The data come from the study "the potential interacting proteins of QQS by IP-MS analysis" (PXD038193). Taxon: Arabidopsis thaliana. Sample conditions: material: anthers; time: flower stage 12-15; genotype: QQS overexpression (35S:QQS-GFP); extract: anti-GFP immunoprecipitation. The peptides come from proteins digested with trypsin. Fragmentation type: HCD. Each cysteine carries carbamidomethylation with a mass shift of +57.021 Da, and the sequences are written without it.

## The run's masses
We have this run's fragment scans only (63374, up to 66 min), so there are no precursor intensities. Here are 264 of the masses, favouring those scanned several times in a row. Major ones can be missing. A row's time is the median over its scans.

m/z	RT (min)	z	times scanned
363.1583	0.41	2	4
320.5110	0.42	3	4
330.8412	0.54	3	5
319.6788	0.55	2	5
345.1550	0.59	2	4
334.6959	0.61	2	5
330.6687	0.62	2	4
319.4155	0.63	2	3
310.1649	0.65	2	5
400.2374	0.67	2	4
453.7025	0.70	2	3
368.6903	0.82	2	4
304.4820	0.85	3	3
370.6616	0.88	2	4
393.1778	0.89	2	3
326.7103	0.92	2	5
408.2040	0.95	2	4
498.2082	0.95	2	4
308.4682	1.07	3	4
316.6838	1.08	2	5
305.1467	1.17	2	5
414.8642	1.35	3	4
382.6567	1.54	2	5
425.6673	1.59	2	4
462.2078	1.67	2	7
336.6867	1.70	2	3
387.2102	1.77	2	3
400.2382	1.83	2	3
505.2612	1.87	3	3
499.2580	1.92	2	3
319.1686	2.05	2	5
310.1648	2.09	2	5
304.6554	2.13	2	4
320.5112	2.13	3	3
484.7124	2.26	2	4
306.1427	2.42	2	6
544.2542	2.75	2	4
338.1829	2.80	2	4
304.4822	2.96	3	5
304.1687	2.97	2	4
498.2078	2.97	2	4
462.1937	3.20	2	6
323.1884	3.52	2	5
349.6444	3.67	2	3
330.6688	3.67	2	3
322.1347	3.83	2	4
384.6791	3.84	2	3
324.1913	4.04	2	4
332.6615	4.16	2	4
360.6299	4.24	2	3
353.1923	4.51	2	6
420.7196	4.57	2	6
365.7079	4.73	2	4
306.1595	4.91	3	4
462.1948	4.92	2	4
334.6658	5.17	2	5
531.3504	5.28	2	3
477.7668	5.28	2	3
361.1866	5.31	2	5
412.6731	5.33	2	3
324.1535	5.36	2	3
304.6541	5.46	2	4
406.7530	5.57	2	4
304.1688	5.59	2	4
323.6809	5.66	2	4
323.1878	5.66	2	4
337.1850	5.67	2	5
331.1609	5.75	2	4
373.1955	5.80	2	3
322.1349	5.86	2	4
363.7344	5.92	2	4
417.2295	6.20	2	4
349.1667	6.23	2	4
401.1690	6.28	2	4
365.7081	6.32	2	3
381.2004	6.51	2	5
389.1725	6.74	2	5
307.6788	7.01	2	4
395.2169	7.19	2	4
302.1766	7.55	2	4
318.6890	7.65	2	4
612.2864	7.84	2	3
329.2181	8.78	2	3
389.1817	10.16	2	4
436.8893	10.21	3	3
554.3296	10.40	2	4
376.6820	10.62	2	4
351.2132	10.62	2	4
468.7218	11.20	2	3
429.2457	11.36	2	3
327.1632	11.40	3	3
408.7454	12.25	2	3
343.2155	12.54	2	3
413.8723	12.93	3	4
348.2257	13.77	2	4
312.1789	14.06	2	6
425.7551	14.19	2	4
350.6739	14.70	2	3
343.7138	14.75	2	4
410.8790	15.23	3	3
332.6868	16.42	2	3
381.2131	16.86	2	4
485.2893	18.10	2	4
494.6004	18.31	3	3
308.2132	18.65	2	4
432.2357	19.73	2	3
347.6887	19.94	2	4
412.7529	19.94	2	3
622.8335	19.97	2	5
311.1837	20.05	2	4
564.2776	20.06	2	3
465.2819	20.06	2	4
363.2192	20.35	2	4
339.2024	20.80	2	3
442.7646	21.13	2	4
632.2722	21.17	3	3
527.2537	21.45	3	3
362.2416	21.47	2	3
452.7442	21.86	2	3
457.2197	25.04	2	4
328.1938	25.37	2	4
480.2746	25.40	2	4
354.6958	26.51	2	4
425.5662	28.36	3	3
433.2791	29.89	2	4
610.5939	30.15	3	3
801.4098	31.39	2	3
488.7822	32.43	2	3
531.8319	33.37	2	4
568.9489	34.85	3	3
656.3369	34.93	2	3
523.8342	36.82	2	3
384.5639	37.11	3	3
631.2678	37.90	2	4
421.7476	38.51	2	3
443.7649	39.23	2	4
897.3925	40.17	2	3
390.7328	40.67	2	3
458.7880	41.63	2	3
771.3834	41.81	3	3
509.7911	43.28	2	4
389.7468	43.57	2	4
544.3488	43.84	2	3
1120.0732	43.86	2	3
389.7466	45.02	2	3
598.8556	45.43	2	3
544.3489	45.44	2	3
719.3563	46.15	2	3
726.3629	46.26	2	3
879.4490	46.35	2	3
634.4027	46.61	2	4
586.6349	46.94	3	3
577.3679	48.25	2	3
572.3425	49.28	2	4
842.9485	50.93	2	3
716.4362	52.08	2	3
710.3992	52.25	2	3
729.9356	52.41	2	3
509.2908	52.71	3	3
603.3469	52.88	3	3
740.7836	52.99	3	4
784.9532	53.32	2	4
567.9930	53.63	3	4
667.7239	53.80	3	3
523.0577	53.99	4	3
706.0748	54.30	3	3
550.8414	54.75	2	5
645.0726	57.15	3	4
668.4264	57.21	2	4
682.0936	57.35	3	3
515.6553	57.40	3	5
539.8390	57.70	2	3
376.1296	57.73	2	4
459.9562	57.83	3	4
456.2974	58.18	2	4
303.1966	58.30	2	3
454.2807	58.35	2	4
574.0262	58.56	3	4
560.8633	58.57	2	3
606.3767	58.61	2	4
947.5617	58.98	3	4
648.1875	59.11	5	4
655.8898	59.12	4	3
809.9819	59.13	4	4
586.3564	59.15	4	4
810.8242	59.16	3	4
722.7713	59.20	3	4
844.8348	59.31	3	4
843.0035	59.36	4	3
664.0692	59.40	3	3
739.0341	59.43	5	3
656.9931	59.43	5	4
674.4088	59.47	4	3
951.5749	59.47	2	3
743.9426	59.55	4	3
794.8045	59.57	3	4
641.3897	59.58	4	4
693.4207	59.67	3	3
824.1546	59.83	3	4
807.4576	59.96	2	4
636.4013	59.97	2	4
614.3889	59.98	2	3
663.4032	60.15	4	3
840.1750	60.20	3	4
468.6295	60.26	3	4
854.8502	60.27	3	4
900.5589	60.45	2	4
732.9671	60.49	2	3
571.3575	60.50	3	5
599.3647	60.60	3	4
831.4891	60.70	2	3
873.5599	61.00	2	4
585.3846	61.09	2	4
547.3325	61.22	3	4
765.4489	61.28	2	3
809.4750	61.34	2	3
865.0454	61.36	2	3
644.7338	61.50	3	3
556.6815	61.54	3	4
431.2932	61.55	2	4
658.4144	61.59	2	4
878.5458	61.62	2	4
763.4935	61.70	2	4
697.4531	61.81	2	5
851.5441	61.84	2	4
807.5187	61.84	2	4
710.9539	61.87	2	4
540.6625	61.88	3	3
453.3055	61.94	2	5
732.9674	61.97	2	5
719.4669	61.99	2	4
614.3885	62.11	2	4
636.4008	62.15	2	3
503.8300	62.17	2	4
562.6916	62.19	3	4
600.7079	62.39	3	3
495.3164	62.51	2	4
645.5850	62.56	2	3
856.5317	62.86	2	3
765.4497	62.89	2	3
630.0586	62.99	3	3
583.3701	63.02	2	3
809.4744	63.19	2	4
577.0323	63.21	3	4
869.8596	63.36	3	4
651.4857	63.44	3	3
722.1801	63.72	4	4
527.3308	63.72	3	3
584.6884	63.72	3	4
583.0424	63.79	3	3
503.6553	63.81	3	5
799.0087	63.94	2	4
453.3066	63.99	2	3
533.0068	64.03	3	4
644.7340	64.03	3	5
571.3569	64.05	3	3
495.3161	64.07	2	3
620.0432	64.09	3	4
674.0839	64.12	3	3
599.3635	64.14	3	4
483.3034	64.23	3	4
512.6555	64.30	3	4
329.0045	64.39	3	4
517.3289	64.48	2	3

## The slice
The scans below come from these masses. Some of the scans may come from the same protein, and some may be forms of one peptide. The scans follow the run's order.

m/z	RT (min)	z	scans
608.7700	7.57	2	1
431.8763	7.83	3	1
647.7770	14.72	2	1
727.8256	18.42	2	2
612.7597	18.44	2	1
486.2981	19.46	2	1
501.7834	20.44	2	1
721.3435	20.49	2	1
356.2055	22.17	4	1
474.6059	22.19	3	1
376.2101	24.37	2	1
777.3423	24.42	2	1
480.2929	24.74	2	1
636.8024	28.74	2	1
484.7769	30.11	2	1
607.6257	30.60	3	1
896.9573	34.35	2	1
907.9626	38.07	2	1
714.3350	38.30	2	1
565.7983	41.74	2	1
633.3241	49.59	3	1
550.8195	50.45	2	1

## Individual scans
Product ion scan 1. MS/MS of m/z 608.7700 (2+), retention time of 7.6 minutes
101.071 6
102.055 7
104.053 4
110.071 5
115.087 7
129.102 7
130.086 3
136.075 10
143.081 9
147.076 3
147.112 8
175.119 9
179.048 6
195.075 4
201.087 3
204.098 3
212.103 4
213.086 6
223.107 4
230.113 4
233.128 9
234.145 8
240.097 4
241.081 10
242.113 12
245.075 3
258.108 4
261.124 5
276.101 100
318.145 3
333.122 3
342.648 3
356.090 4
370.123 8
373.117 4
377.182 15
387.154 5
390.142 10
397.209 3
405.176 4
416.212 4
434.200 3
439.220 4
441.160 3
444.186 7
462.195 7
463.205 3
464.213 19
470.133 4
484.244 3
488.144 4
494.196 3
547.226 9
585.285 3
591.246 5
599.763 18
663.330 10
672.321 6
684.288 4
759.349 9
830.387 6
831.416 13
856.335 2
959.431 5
Interpretation: QEEASSTSYSK
Estimated probability: 99%
Not ruled out: none
Ion assignments: 147.112 y1, 234.145 y2, 397.209 y3, 484.244 y4, 585.285 y5, 672.321 y6, 759.349 y7, 830.387 y8, 959.431 y9, 258.108 b2, 387.154 b3, 129.102 y1-H2O, 130.086 y1-NH3, 240.097 b2-H2O, 241.081 b2-NH3, 370.123 b3-NH3, 441.160 b4-NH3, 101.071 a1, 230.113 a2, 599.763 parent-H2O++, 102.055 imm(E), 136.075 imm(Y)

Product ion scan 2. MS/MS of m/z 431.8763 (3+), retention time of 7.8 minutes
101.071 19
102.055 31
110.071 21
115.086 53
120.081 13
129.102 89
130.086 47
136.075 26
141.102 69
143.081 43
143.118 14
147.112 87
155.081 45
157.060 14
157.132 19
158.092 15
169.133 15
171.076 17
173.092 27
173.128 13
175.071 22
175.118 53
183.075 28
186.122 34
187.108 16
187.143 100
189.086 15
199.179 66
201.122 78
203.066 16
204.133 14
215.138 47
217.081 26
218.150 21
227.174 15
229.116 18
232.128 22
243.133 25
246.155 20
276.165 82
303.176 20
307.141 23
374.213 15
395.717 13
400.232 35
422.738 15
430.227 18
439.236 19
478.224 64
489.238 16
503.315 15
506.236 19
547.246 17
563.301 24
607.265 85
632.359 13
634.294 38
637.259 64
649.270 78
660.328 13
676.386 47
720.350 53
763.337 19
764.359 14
Interpretation: EATDSGTEDLKK
Estimated probability: 90%
Not ruled out: none
Ion assignments: 147.112 y1, 503.315 y4, 632.359 y5, 395.717 y7++, 439.236 y8++, 129.102 y1-H2O, 130.086 y1-NH3, 430.227 y8-H2O++, 183.075 b2-H2O, 102.055 a1, 173.092 a2

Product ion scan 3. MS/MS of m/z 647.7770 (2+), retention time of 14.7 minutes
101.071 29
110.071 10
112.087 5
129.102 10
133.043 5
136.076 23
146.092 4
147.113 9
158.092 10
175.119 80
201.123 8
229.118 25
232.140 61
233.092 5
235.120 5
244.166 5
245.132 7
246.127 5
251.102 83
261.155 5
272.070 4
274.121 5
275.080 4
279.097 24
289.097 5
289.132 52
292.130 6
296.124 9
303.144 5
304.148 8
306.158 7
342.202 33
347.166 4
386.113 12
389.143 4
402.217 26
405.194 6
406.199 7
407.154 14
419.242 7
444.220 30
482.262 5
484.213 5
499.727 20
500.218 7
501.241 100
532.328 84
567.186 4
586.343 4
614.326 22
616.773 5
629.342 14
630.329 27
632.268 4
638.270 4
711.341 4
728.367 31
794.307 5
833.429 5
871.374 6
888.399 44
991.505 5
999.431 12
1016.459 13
Interpretation: DYQCNLGPDGR
Estimated probability: 99%
Not ruled out: none
Ion assignments: 175.119 y1, 232.140 y2, 347.166 y3, 444.220 y4, 501.241 y5, 614.326 y6, 728.367 y7, 888.399 y8, 1016.459 y9, 279.097 b2, 407.154 b3, 567.186 b4, 794.307 b6, 158.092 y1-NH3, 484.213 y5-NH3, 711.341 y7-NH3, 871.374 y8-NH3, 999.431 y9-NH3, 499.727 y9-H2O++, 500.218 y9-NH3++, 389.143 b3-H2O, 251.102 a2, 275.080 CN internal, 289.097 QC internal, 292.130 YQ internal, 101.071 imm(Q), 112.087 imm(R-NH3), 133.043 imm(C(cam)), 136.076 imm(Y)

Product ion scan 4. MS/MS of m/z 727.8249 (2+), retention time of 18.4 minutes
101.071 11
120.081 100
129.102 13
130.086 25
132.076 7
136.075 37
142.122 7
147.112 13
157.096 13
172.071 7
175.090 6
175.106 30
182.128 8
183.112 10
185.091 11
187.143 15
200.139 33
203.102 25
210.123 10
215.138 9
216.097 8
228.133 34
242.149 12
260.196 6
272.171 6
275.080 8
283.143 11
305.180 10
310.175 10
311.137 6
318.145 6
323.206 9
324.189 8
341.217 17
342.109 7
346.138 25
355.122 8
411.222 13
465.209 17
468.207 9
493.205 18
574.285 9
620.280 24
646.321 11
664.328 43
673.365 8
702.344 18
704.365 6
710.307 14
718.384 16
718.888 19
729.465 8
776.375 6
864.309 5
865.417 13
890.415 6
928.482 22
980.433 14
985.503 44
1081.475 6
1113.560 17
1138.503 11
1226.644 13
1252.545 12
Interpretation: TTNGTDYGAYTYK
Estimated probability: 99%
Not ruled out: none
Ion assignments: 147.112 y1, 310.175 y2, 411.222 y3, 574.285 y4, 702.344 y6, 980.433 y8, 1081.475 y9, 1138.503 y10, 1252.545 y11, 203.102 b2, 129.102 y1-H2O, 130.086 y1-NH3, 185.091 b2-H2O, 175.106 a2, 136.075 imm(Y)

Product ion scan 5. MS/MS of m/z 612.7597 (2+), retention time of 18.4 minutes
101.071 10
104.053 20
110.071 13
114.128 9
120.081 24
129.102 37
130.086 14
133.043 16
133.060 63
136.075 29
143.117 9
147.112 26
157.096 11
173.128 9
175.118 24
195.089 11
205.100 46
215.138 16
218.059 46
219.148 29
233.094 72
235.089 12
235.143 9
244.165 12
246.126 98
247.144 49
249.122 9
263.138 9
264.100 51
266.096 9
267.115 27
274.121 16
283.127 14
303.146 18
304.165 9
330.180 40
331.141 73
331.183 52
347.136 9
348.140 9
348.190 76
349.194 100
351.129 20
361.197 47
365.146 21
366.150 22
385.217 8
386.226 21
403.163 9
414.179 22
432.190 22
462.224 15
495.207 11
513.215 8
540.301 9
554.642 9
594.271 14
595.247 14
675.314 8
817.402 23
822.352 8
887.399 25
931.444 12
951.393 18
Interpretation: CIEM[Oxidation]QADWR
Estimated probability: 99%
Not ruled out: none
Ion assignments: 175.118 y1, 361.197 y2, 675.314 y5, 822.352 y6, 951.393 y7, 274.121 b2, 403.163 b3, 887.399 y7-CH4SO, 133.043 a1, 246.126 a2, 101.071 imm(Q), 104.053 imm(M)

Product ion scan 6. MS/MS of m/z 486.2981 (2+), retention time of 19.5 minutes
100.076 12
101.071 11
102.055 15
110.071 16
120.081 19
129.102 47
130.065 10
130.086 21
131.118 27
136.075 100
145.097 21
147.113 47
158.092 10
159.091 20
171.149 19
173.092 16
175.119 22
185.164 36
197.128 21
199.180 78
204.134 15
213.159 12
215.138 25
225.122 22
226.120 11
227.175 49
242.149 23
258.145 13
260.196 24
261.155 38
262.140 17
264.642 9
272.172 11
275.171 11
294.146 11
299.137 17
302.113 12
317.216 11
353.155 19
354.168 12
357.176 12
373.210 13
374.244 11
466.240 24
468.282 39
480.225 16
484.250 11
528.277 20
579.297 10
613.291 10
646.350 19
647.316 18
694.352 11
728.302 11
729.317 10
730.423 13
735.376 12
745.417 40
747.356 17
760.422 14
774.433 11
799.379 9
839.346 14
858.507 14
Interpretation: ILVNNTLGK
Estimated probability: 90%
Not ruled out: none
Ion assignments: 147.113 y1, 204.134 y2, 317.216 y3, 646.350 y6, 745.417 y7, 373.210 y7++, 858.507 y8, 227.175 b2, 129.102 y1-H2O, 130.086 y1-NH3, 258.145 y5-NH3++, 199.180 a2

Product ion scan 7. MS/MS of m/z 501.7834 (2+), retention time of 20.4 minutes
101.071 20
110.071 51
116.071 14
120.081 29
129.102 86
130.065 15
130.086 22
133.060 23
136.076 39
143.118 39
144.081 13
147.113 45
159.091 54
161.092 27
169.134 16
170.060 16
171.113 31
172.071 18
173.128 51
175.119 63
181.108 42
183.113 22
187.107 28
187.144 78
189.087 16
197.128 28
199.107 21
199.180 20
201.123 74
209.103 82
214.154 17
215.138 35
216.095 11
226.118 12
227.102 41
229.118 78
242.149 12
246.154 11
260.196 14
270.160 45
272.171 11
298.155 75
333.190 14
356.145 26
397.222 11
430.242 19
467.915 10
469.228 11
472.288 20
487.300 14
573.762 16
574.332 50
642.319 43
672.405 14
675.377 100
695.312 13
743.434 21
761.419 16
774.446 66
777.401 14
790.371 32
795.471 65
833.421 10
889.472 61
Interpretation: IDVTSQIAR
Estimated probability: 99%
Not ruled out: none
Ion assignments: 175.119 y1, 246.154 y2, 487.300 y4, 574.332 y5, 675.377 y6, 774.446 y7, 889.472 y8, 229.118 b2, 201.123 a2, 101.071 imm(Q)

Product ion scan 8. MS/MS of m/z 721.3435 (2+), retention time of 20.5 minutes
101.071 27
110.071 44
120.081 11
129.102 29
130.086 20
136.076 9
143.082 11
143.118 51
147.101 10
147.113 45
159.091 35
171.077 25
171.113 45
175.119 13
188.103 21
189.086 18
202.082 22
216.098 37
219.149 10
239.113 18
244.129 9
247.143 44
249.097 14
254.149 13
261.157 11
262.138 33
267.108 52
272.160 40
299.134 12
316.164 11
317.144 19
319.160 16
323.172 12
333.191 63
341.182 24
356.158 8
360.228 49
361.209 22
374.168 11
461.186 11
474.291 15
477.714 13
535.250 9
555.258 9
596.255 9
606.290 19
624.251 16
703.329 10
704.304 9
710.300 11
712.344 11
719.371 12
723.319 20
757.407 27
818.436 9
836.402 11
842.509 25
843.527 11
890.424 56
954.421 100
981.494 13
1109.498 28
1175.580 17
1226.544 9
Interpretation: HEGHYVIASDWK
Estimated probability: 99%
Not ruled out: none
Ion assignments: 147.113 y1, 333.191 y2, 535.250 y4, 606.290 y5, 719.371 y6, 818.436 y7, 981.494 y8, 1175.580 y10, 267.108 b2, 461.186 b4, 624.251 b5, 723.319 b6, 836.402 b7, 1109.498 b10, 555.258 b10++, 129.102 y1-H2O, 130.086 y1-NH3, 316.164 y2-NH3, 249.097 b2-H2O, 239.113 a2, 596.255 a5, 712.344 parent-H2O++, 254.149 IAS-H2O internal, 272.160 IAS internal, 110.071 imm(H), 136.076 imm(Y), 159.091 imm(W)

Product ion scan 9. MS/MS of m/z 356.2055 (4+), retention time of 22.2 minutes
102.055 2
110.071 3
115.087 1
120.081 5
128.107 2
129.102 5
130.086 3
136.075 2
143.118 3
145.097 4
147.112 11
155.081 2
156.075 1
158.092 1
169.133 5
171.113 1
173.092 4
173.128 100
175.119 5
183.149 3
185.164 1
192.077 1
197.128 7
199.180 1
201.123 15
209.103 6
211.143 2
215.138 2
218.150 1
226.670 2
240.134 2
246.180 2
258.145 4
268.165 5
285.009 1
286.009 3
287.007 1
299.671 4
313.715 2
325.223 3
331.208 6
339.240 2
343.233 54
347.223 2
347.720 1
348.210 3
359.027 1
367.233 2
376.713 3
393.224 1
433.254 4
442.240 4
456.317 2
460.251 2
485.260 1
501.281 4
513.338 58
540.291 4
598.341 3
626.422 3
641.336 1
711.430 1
Interpretation: LPIHHIPGPEGVR
Estimated probability: 90%
Not ruled out: none
Ion assignments: 175.119 y1, 331.208 y3, 460.251 y4, 211.143 b2, 598.341 b5, 299.671 b5++, 711.430 b6, 433.254 b8++, 158.092 y1-NH3, 442.240 y4-H2O, 183.149 a2, 102.055 imm(E), 110.071 imm(H)

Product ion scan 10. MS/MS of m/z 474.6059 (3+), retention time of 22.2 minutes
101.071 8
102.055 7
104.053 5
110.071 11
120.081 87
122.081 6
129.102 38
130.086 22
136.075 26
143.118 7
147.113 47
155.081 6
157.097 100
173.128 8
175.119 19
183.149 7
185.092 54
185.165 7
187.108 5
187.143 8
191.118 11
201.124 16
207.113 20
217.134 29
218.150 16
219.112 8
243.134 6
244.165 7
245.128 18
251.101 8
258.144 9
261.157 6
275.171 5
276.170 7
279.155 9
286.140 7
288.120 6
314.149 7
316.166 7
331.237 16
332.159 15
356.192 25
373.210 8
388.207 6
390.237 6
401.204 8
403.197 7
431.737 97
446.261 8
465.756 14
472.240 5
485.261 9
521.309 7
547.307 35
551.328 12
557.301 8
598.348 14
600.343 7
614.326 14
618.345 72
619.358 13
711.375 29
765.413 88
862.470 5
Interpretation: LPIHHIPGPEGVR
Estimated probability: 90%
Not ruled out: none
Ion assignments: 175.119 y1, 557.301 y5, 279.155 y5++, 614.326 y6, 711.375 y7, 356.192 y7++, 598.348 b5, 183.149 a2, 102.055 imm(E), 110.071 imm(H)

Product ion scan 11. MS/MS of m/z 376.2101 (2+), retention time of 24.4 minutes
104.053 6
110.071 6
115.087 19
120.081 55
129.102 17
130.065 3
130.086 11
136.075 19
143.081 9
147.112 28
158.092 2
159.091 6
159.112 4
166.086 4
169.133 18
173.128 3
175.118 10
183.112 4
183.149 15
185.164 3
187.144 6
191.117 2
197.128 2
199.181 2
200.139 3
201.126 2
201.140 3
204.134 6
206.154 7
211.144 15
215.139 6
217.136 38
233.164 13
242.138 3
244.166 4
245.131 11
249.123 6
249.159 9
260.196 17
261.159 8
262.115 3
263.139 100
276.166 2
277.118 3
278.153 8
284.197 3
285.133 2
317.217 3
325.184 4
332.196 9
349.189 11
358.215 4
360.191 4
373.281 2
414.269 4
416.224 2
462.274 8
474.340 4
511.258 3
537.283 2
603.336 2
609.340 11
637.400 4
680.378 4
Interpretation: AAFLAMK
Estimated probability: 90%
Not ruled out: none
Ion assignments: 147.112 y1, 278.153 y2, 349.189 y3, 462.274 y4, 609.340 y5, 680.378 y6, 143.081 b2, 129.102 y1-H2O, 130.086 y1-NH3, 115.087 a2, 332.196 AFL internal, 104.053 imm(M), 120.081 imm(F)

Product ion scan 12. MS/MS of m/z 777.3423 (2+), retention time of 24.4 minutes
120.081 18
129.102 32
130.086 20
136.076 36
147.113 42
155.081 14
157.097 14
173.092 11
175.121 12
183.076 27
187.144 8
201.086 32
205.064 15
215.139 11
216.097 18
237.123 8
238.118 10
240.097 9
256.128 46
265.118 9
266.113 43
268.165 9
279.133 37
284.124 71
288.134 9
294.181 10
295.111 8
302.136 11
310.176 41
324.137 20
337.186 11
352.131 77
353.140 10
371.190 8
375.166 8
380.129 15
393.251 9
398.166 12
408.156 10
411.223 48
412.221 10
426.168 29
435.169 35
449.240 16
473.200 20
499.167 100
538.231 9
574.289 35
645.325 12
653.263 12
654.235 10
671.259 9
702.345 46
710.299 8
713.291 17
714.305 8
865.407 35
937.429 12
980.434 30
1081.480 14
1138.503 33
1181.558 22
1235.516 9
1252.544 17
Compared with scan 4, the neutral mass is about 99.03 Da heavier. Recurring here: scan 4's y2, y3, y4, y6, y8, y9, y10 and y11. Moved by the same mass: that scan's b2 to 302.136 (b3 here).
Interpretation: [Acetyl]-GTTNGTDYGAYTYK
Estimated probability: 99%
Not ruled out: none
Ion assignments: 147.113 y1, 310.176 y2, 411.223 y3, 574.289 y4, 645.325 y5, 702.345 y6, 865.407 y7, 980.434 y8, 1081.480 y9, 1138.503 y10, 1252.544 y11, 201.086 b2, 302.136 b3, 473.200 b5, 129.102 y1-H2O, 130.086 y1-NH3, 1235.516 y11-NH3, 183.076 b2-H2O, 284.124 b3-H2O, 398.166 b4-H2O, 671.259 b7-H2O, 173.092 a2, 216.097 TN internal, 237.123 YT-CO internal, 265.118 YT internal, 136.076 imm(Y)

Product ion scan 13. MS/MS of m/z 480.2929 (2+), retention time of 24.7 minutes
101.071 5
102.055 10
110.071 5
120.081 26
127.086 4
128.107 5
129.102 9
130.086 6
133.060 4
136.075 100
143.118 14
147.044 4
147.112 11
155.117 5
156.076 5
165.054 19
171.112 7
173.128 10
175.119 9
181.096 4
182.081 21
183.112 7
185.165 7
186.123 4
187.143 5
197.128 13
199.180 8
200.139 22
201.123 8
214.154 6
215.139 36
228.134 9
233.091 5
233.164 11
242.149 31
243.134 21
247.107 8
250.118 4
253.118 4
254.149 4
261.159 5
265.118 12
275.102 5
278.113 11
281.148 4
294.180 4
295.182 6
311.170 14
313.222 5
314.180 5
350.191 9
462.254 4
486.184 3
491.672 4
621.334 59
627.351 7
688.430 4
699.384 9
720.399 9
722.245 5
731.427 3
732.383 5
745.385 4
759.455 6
Interpretation: VTALISEVK
Estimated probability: 90%
Not ruled out: none
Ion assignments: 147.112 y1, 462.254 y4, 759.455 y7, 201.123 b2, 129.102 y1-H2O, 130.086 y1-NH3, 183.112 b2-H2O, 254.149 b3-H2O, 173.128 a2, 102.055 imm(E)

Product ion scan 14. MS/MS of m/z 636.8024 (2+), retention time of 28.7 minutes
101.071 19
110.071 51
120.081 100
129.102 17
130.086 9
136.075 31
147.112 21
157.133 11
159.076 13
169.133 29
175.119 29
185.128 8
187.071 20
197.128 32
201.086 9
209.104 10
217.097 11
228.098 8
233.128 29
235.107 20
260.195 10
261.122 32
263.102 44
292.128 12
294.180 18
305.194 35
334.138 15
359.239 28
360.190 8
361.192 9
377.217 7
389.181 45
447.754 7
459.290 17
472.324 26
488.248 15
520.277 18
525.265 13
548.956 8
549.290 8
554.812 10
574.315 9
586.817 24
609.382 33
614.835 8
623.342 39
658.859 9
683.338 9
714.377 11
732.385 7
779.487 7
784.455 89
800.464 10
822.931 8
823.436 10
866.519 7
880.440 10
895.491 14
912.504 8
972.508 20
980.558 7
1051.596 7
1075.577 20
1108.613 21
Interpretation: ASSACIYPEFK
Estimated probability: 80%
Not ruled out: something unlisted [20%]
Ion assignments: 147.112 y1, 294.180 y2, 520.277 y4, 683.338 y5, 159.076 b2, 129.102 y1-H2O, 130.086 y1-NH3, 228.098 b3-H2O, 120.081 imm(F), 136.075 imm(Y)

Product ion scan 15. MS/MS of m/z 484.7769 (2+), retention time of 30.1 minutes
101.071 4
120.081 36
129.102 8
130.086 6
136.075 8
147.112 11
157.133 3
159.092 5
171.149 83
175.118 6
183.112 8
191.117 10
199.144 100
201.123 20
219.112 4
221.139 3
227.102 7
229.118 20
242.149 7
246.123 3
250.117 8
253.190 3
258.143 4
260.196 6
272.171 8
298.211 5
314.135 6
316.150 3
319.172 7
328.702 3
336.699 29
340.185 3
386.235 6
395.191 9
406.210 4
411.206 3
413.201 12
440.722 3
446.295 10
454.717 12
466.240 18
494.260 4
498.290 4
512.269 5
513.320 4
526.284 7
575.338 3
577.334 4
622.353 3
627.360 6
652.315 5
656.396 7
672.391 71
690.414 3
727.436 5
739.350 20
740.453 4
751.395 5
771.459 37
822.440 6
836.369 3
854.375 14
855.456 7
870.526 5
Interpretation: IDLNQIPR
Estimated probability: 80%
Not ruled out: something unlisted [20%]
Ion assignments: 175.118 y1, 272.171 y2, 513.320 y4, 627.360 y5, 740.453 y6, 855.456 y7, 229.118 b2, 201.123 a2, 101.071 imm(Q)

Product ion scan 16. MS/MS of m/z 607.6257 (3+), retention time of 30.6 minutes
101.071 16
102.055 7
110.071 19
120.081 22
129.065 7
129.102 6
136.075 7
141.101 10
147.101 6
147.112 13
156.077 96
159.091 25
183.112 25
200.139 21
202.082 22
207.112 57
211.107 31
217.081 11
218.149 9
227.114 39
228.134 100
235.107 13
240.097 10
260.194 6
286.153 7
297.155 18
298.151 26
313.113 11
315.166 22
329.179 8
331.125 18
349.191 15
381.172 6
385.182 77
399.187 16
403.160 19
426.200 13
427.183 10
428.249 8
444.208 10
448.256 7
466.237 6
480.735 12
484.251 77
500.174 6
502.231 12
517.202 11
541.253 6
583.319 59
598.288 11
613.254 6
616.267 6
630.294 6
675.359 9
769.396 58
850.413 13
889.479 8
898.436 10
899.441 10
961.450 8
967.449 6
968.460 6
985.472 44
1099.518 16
Interpretation: EQATNDCITILHSYR
Estimated probability: 60%
Not ruled out: something unlisted [40%]
Ion assignments: 675.359 y5, 889.479 y7, 329.179 y5-H2O++, 240.097 b2-H2O, 102.055 a1, 101.071 imm(Q), 110.071 imm(H), 136.075 imm(Y)

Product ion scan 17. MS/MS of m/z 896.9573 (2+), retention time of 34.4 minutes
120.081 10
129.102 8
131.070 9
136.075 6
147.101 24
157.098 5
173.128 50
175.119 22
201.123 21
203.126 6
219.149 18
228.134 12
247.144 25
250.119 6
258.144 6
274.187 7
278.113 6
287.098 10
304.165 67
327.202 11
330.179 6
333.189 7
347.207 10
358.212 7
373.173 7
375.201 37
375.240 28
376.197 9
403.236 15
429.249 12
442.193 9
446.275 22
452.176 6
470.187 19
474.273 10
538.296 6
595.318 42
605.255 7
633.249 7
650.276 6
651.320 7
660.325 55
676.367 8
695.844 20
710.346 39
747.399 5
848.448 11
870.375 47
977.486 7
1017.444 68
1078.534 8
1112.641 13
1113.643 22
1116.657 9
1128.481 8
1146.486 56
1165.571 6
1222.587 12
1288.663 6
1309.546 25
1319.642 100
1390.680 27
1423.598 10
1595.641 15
Interpretation: VFGVAPGSTETATLEASR
Estimated probability: 98%
Not ruled out: none
Ion assignments: 175.119 y1, 333.189 y3, 676.367 y6, 747.399 y7, 848.448 y8, 977.486 y9, 1078.534 y10, 1165.571 y11, 1222.587 y12, 1319.642 y13, 660.325 y13++, 1390.680 y14, 695.844 y14++, 247.144 b2, 304.165 b3, 403.236 b4, 474.273 b5, 651.320 y13-H2O++, 219.149 a2, 375.240 a4, 446.275 a5, 228.134 GVA internal, 375.201 FGVA internal, 120.081 imm(F)

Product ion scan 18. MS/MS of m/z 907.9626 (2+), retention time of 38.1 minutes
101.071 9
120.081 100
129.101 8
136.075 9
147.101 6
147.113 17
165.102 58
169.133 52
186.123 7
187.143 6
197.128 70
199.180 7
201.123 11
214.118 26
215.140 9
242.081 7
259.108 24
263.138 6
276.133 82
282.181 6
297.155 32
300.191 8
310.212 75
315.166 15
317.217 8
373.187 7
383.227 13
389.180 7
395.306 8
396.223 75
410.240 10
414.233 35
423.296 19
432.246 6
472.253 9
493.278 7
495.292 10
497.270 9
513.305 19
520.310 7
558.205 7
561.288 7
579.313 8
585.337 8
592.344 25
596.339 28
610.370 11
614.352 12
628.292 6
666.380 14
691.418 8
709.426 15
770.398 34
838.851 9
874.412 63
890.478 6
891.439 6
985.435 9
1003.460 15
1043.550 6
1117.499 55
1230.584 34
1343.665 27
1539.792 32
Interpretation: FQPVLINEPSEEDAVK
Estimated probability: 99%
Not ruled out: none
Ion assignments: 147.113 y1, 317.217 y3, 432.246 y4, 561.288 y5, 874.412 y8, 1003.460 y9, 1117.499 y10, 1230.584 y11, 1343.665 y12, 1539.792 y14, 770.398 y14++, 276.133 b2, 373.187 b3, 472.253 b4, 585.337 b5, 129.101 y1-H2O, 300.191 y3-NH3, 414.233 y4-H2O, 985.435 y9-H2O, 259.108 b2-NH3, 169.133 PV-CO internal, 197.128 PV internal, 310.212 PVL internal, 423.296 PVLI internal, 558.205 PSEED internal, 666.380 PVLINE internal, 101.071 imm(Q), 120.081 imm(F)

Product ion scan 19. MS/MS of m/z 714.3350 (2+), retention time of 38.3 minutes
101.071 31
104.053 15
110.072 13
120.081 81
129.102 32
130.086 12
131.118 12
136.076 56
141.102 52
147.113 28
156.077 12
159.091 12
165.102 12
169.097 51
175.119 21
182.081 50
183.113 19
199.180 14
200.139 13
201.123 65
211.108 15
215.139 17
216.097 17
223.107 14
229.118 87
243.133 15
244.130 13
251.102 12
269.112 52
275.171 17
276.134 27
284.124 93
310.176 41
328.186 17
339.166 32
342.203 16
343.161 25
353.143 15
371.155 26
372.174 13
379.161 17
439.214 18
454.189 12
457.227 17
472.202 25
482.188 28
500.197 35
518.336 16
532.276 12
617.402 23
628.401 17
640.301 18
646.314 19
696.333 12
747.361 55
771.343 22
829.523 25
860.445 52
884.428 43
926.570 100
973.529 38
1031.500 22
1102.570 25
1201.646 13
Interpretation: KGDPAGNMLFQSY
Estimated probability: 99%
Not ruled out: none
Ion assignments: 182.081 y1, 269.112 y2, 640.301 b7, 771.343 b8, 884.428 b9, 1031.500 b10, 251.102 y2-H2O, 379.161 y3-H2O, 169.097 b2-NH3, 284.124 b3-NH3, 101.071 imm(Q), 104.053 imm(M), 120.081 imm(F), 136.076 imm(Y)

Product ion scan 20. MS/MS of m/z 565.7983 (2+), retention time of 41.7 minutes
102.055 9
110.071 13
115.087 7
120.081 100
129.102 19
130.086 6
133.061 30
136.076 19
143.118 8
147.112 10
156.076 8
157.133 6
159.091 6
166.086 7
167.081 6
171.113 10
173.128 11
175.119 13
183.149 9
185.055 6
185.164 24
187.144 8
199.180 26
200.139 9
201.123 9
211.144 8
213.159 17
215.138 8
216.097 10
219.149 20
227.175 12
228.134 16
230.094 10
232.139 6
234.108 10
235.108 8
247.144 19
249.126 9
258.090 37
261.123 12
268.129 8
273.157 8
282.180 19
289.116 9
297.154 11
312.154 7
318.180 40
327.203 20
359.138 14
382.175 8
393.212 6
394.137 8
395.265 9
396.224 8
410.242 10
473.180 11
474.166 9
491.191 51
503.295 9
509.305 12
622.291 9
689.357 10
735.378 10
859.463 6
Interpretation: VLNLSIPCTN
Estimated probability: 99%
Not ruled out: none
Ion assignments: 133.061 y1, 234.108 y2, 394.137 y3, 491.191 y4, 213.159 b2, 327.203 b3, 216.097 y2-H2O, 473.180 y4-H2O, 474.166 y4-NH3, 509.305 b5-H2O, 185.164 a2, 359.138 PCT internal

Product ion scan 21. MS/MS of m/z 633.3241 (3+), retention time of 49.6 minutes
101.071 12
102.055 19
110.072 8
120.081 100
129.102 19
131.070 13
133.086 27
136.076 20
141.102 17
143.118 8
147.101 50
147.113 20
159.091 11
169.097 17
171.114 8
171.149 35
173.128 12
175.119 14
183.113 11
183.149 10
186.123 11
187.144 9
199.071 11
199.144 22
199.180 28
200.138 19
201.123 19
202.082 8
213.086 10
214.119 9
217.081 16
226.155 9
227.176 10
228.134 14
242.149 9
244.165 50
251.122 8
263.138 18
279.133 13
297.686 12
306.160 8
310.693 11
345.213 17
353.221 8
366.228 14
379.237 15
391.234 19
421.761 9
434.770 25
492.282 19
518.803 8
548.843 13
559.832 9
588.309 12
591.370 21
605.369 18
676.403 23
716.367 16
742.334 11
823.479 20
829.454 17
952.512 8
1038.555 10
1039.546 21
Interpretation: VVNSGSESVSEFALTFPK
Estimated probability: 99%
Not ruled out: none
Ion assignments: 147.113 y1, 244.165 y2, 391.234 y3, 492.282 y4, 605.369 y5, 676.403 y6, 823.479 y7, 952.512 y8, 1039.546 y9, 199.144 b2, 129.102 y1-H2O, 226.155 y2-H2O, 742.334 b8-H2O, 171.149 a2, 102.055 imm(E), 120.081 imm(F)

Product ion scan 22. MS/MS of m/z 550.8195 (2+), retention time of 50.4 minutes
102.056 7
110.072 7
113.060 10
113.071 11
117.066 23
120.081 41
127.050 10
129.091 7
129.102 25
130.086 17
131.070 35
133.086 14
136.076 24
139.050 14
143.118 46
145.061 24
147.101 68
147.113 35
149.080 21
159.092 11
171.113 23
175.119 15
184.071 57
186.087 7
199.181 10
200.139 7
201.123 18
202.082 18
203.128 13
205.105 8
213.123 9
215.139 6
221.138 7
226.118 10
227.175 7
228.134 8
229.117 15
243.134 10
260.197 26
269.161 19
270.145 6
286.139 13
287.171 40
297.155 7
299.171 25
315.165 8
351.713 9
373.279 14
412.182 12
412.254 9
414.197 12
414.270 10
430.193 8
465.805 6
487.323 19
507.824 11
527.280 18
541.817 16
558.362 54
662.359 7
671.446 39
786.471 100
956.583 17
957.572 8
Interpretation: GSGLDIANLLK
Estimated probability: 99%
Not ruled out: none
Ion assignments: 147.113 y1, 260.197 y2, 373.279 y3, 487.323 y4, 558.362 y5, 671.446 y6, 786.471 y7, 956.583 y9, 145.061 b2, 202.082 b3, 315.165 b4, 430.193 b5, 129.102 y1-H2O, 130.086 y1-NH3, 127.050 b2-H2O, 184.071 b3-H2O, 297.155 b4-H2O, 412.182 b5-H2O, 117.066 a2, 287.171 a4, 541.817 parent-H2O++, 143.118 GL-CO internal, 171.113 GL internal, 186.087 AN internal, 199.181 LL-CO internal, 200.139 NL-CO internal, 201.123 LD-CO internal, 227.175 LL internal, 228.134 NL internal, 229.117 LD internal, 286.139 GLD internal, 299.171 IAN internal, 412.254 IANL internal, 414.197 DIAN internal

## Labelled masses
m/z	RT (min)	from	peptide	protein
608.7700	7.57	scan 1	QEEASSTSYSK	CLPD
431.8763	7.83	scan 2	EATDSGTEDLKK	FIS1A
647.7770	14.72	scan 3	DYQCNLGPDGR	SEC24B
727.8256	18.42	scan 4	TTNGTDYGAYTYK	At5g28840
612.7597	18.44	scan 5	CIEM[Oxidation]QADWR	FIS1A
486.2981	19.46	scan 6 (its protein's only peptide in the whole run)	ILVNNTLGK	Cytochrome P450 (A0A5S9W7A3) (rests on one peptide)
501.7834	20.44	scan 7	IDVTSQIAR	OST1A
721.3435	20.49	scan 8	HEGHYVIASDWK	At5g28840
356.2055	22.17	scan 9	LPIHHIPGPEGVR	At5g28840
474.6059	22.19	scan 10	LPIHHIPGPEGVR	At5g28840
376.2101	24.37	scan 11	AAFLAMK	SEC24B (or a close relative)
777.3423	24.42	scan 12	[Acetyl]-GTTNGTDYGAYTYK	At5g28840
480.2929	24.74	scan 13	VTALISEVK	CLPD
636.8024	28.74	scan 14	ASSACIYPEFK (uncertain)	At5g28840, if the peptide is right
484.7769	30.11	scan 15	IDLNQIPR (uncertain)	SEC24B, if the peptide is right
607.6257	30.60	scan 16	EQATNDCITILHSYR (uncertain)	SEC24B, if the peptide is right
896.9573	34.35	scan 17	VFGVAPGSTETATLEASR	PP2AB1
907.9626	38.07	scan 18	FQPVLINEPSEEDAVK	CLPD
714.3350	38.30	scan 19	KGDPAGNMLFQSY	SEC24B
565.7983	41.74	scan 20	VLNLSIPCTN	SEC24B
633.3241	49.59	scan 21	VVNSGSESVSEFALTFPK	OST1A
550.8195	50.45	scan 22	GSGLDIANLLK	CLPD

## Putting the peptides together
- Scans 1, 13, 18 and 22: 4 peptides of Chaperone protein ClpD, chloroplastic (CLPD, P42762). These scans cover residues 152-162, 369-377, 404-414 and 447-462 of its 945 residues.
- Scans 2 and 5: 2 peptides of Mitochondrial fission 1 protein A (FIS1A, Q9M1J1). These scans cover residues 39-50 and 116-124 of its 170 residues.
- Scans 3, 11, 19 and 20: 4 peptides of Protein transport protein SEC24 B (SEC24B, Q9M291). These scans cover residues 467-477, 626-632, 826-835 and 1056-1068 of its 1096 residues. 1 of the peptides could also come from a close relative. Scans 15 and 16 may belong here too.
- Scans 4, 8, 9, 10 and 12: 4 peptides of GDP-mannose 3,5-epimerase (At5g28840, Q93VR3). These scans cover residues 2-15, 49-60 and 292-304 of its 377 residues. Scan 14 may belong here too.
- Scans 7 and 21: 2 peptides of Dolichyl-diphosphooligosaccharide--protein glycosyltransferase subunit 1A (OST1A, Q9SFX3). These scans cover residues 36-44 and 51-68 of its 614 residues.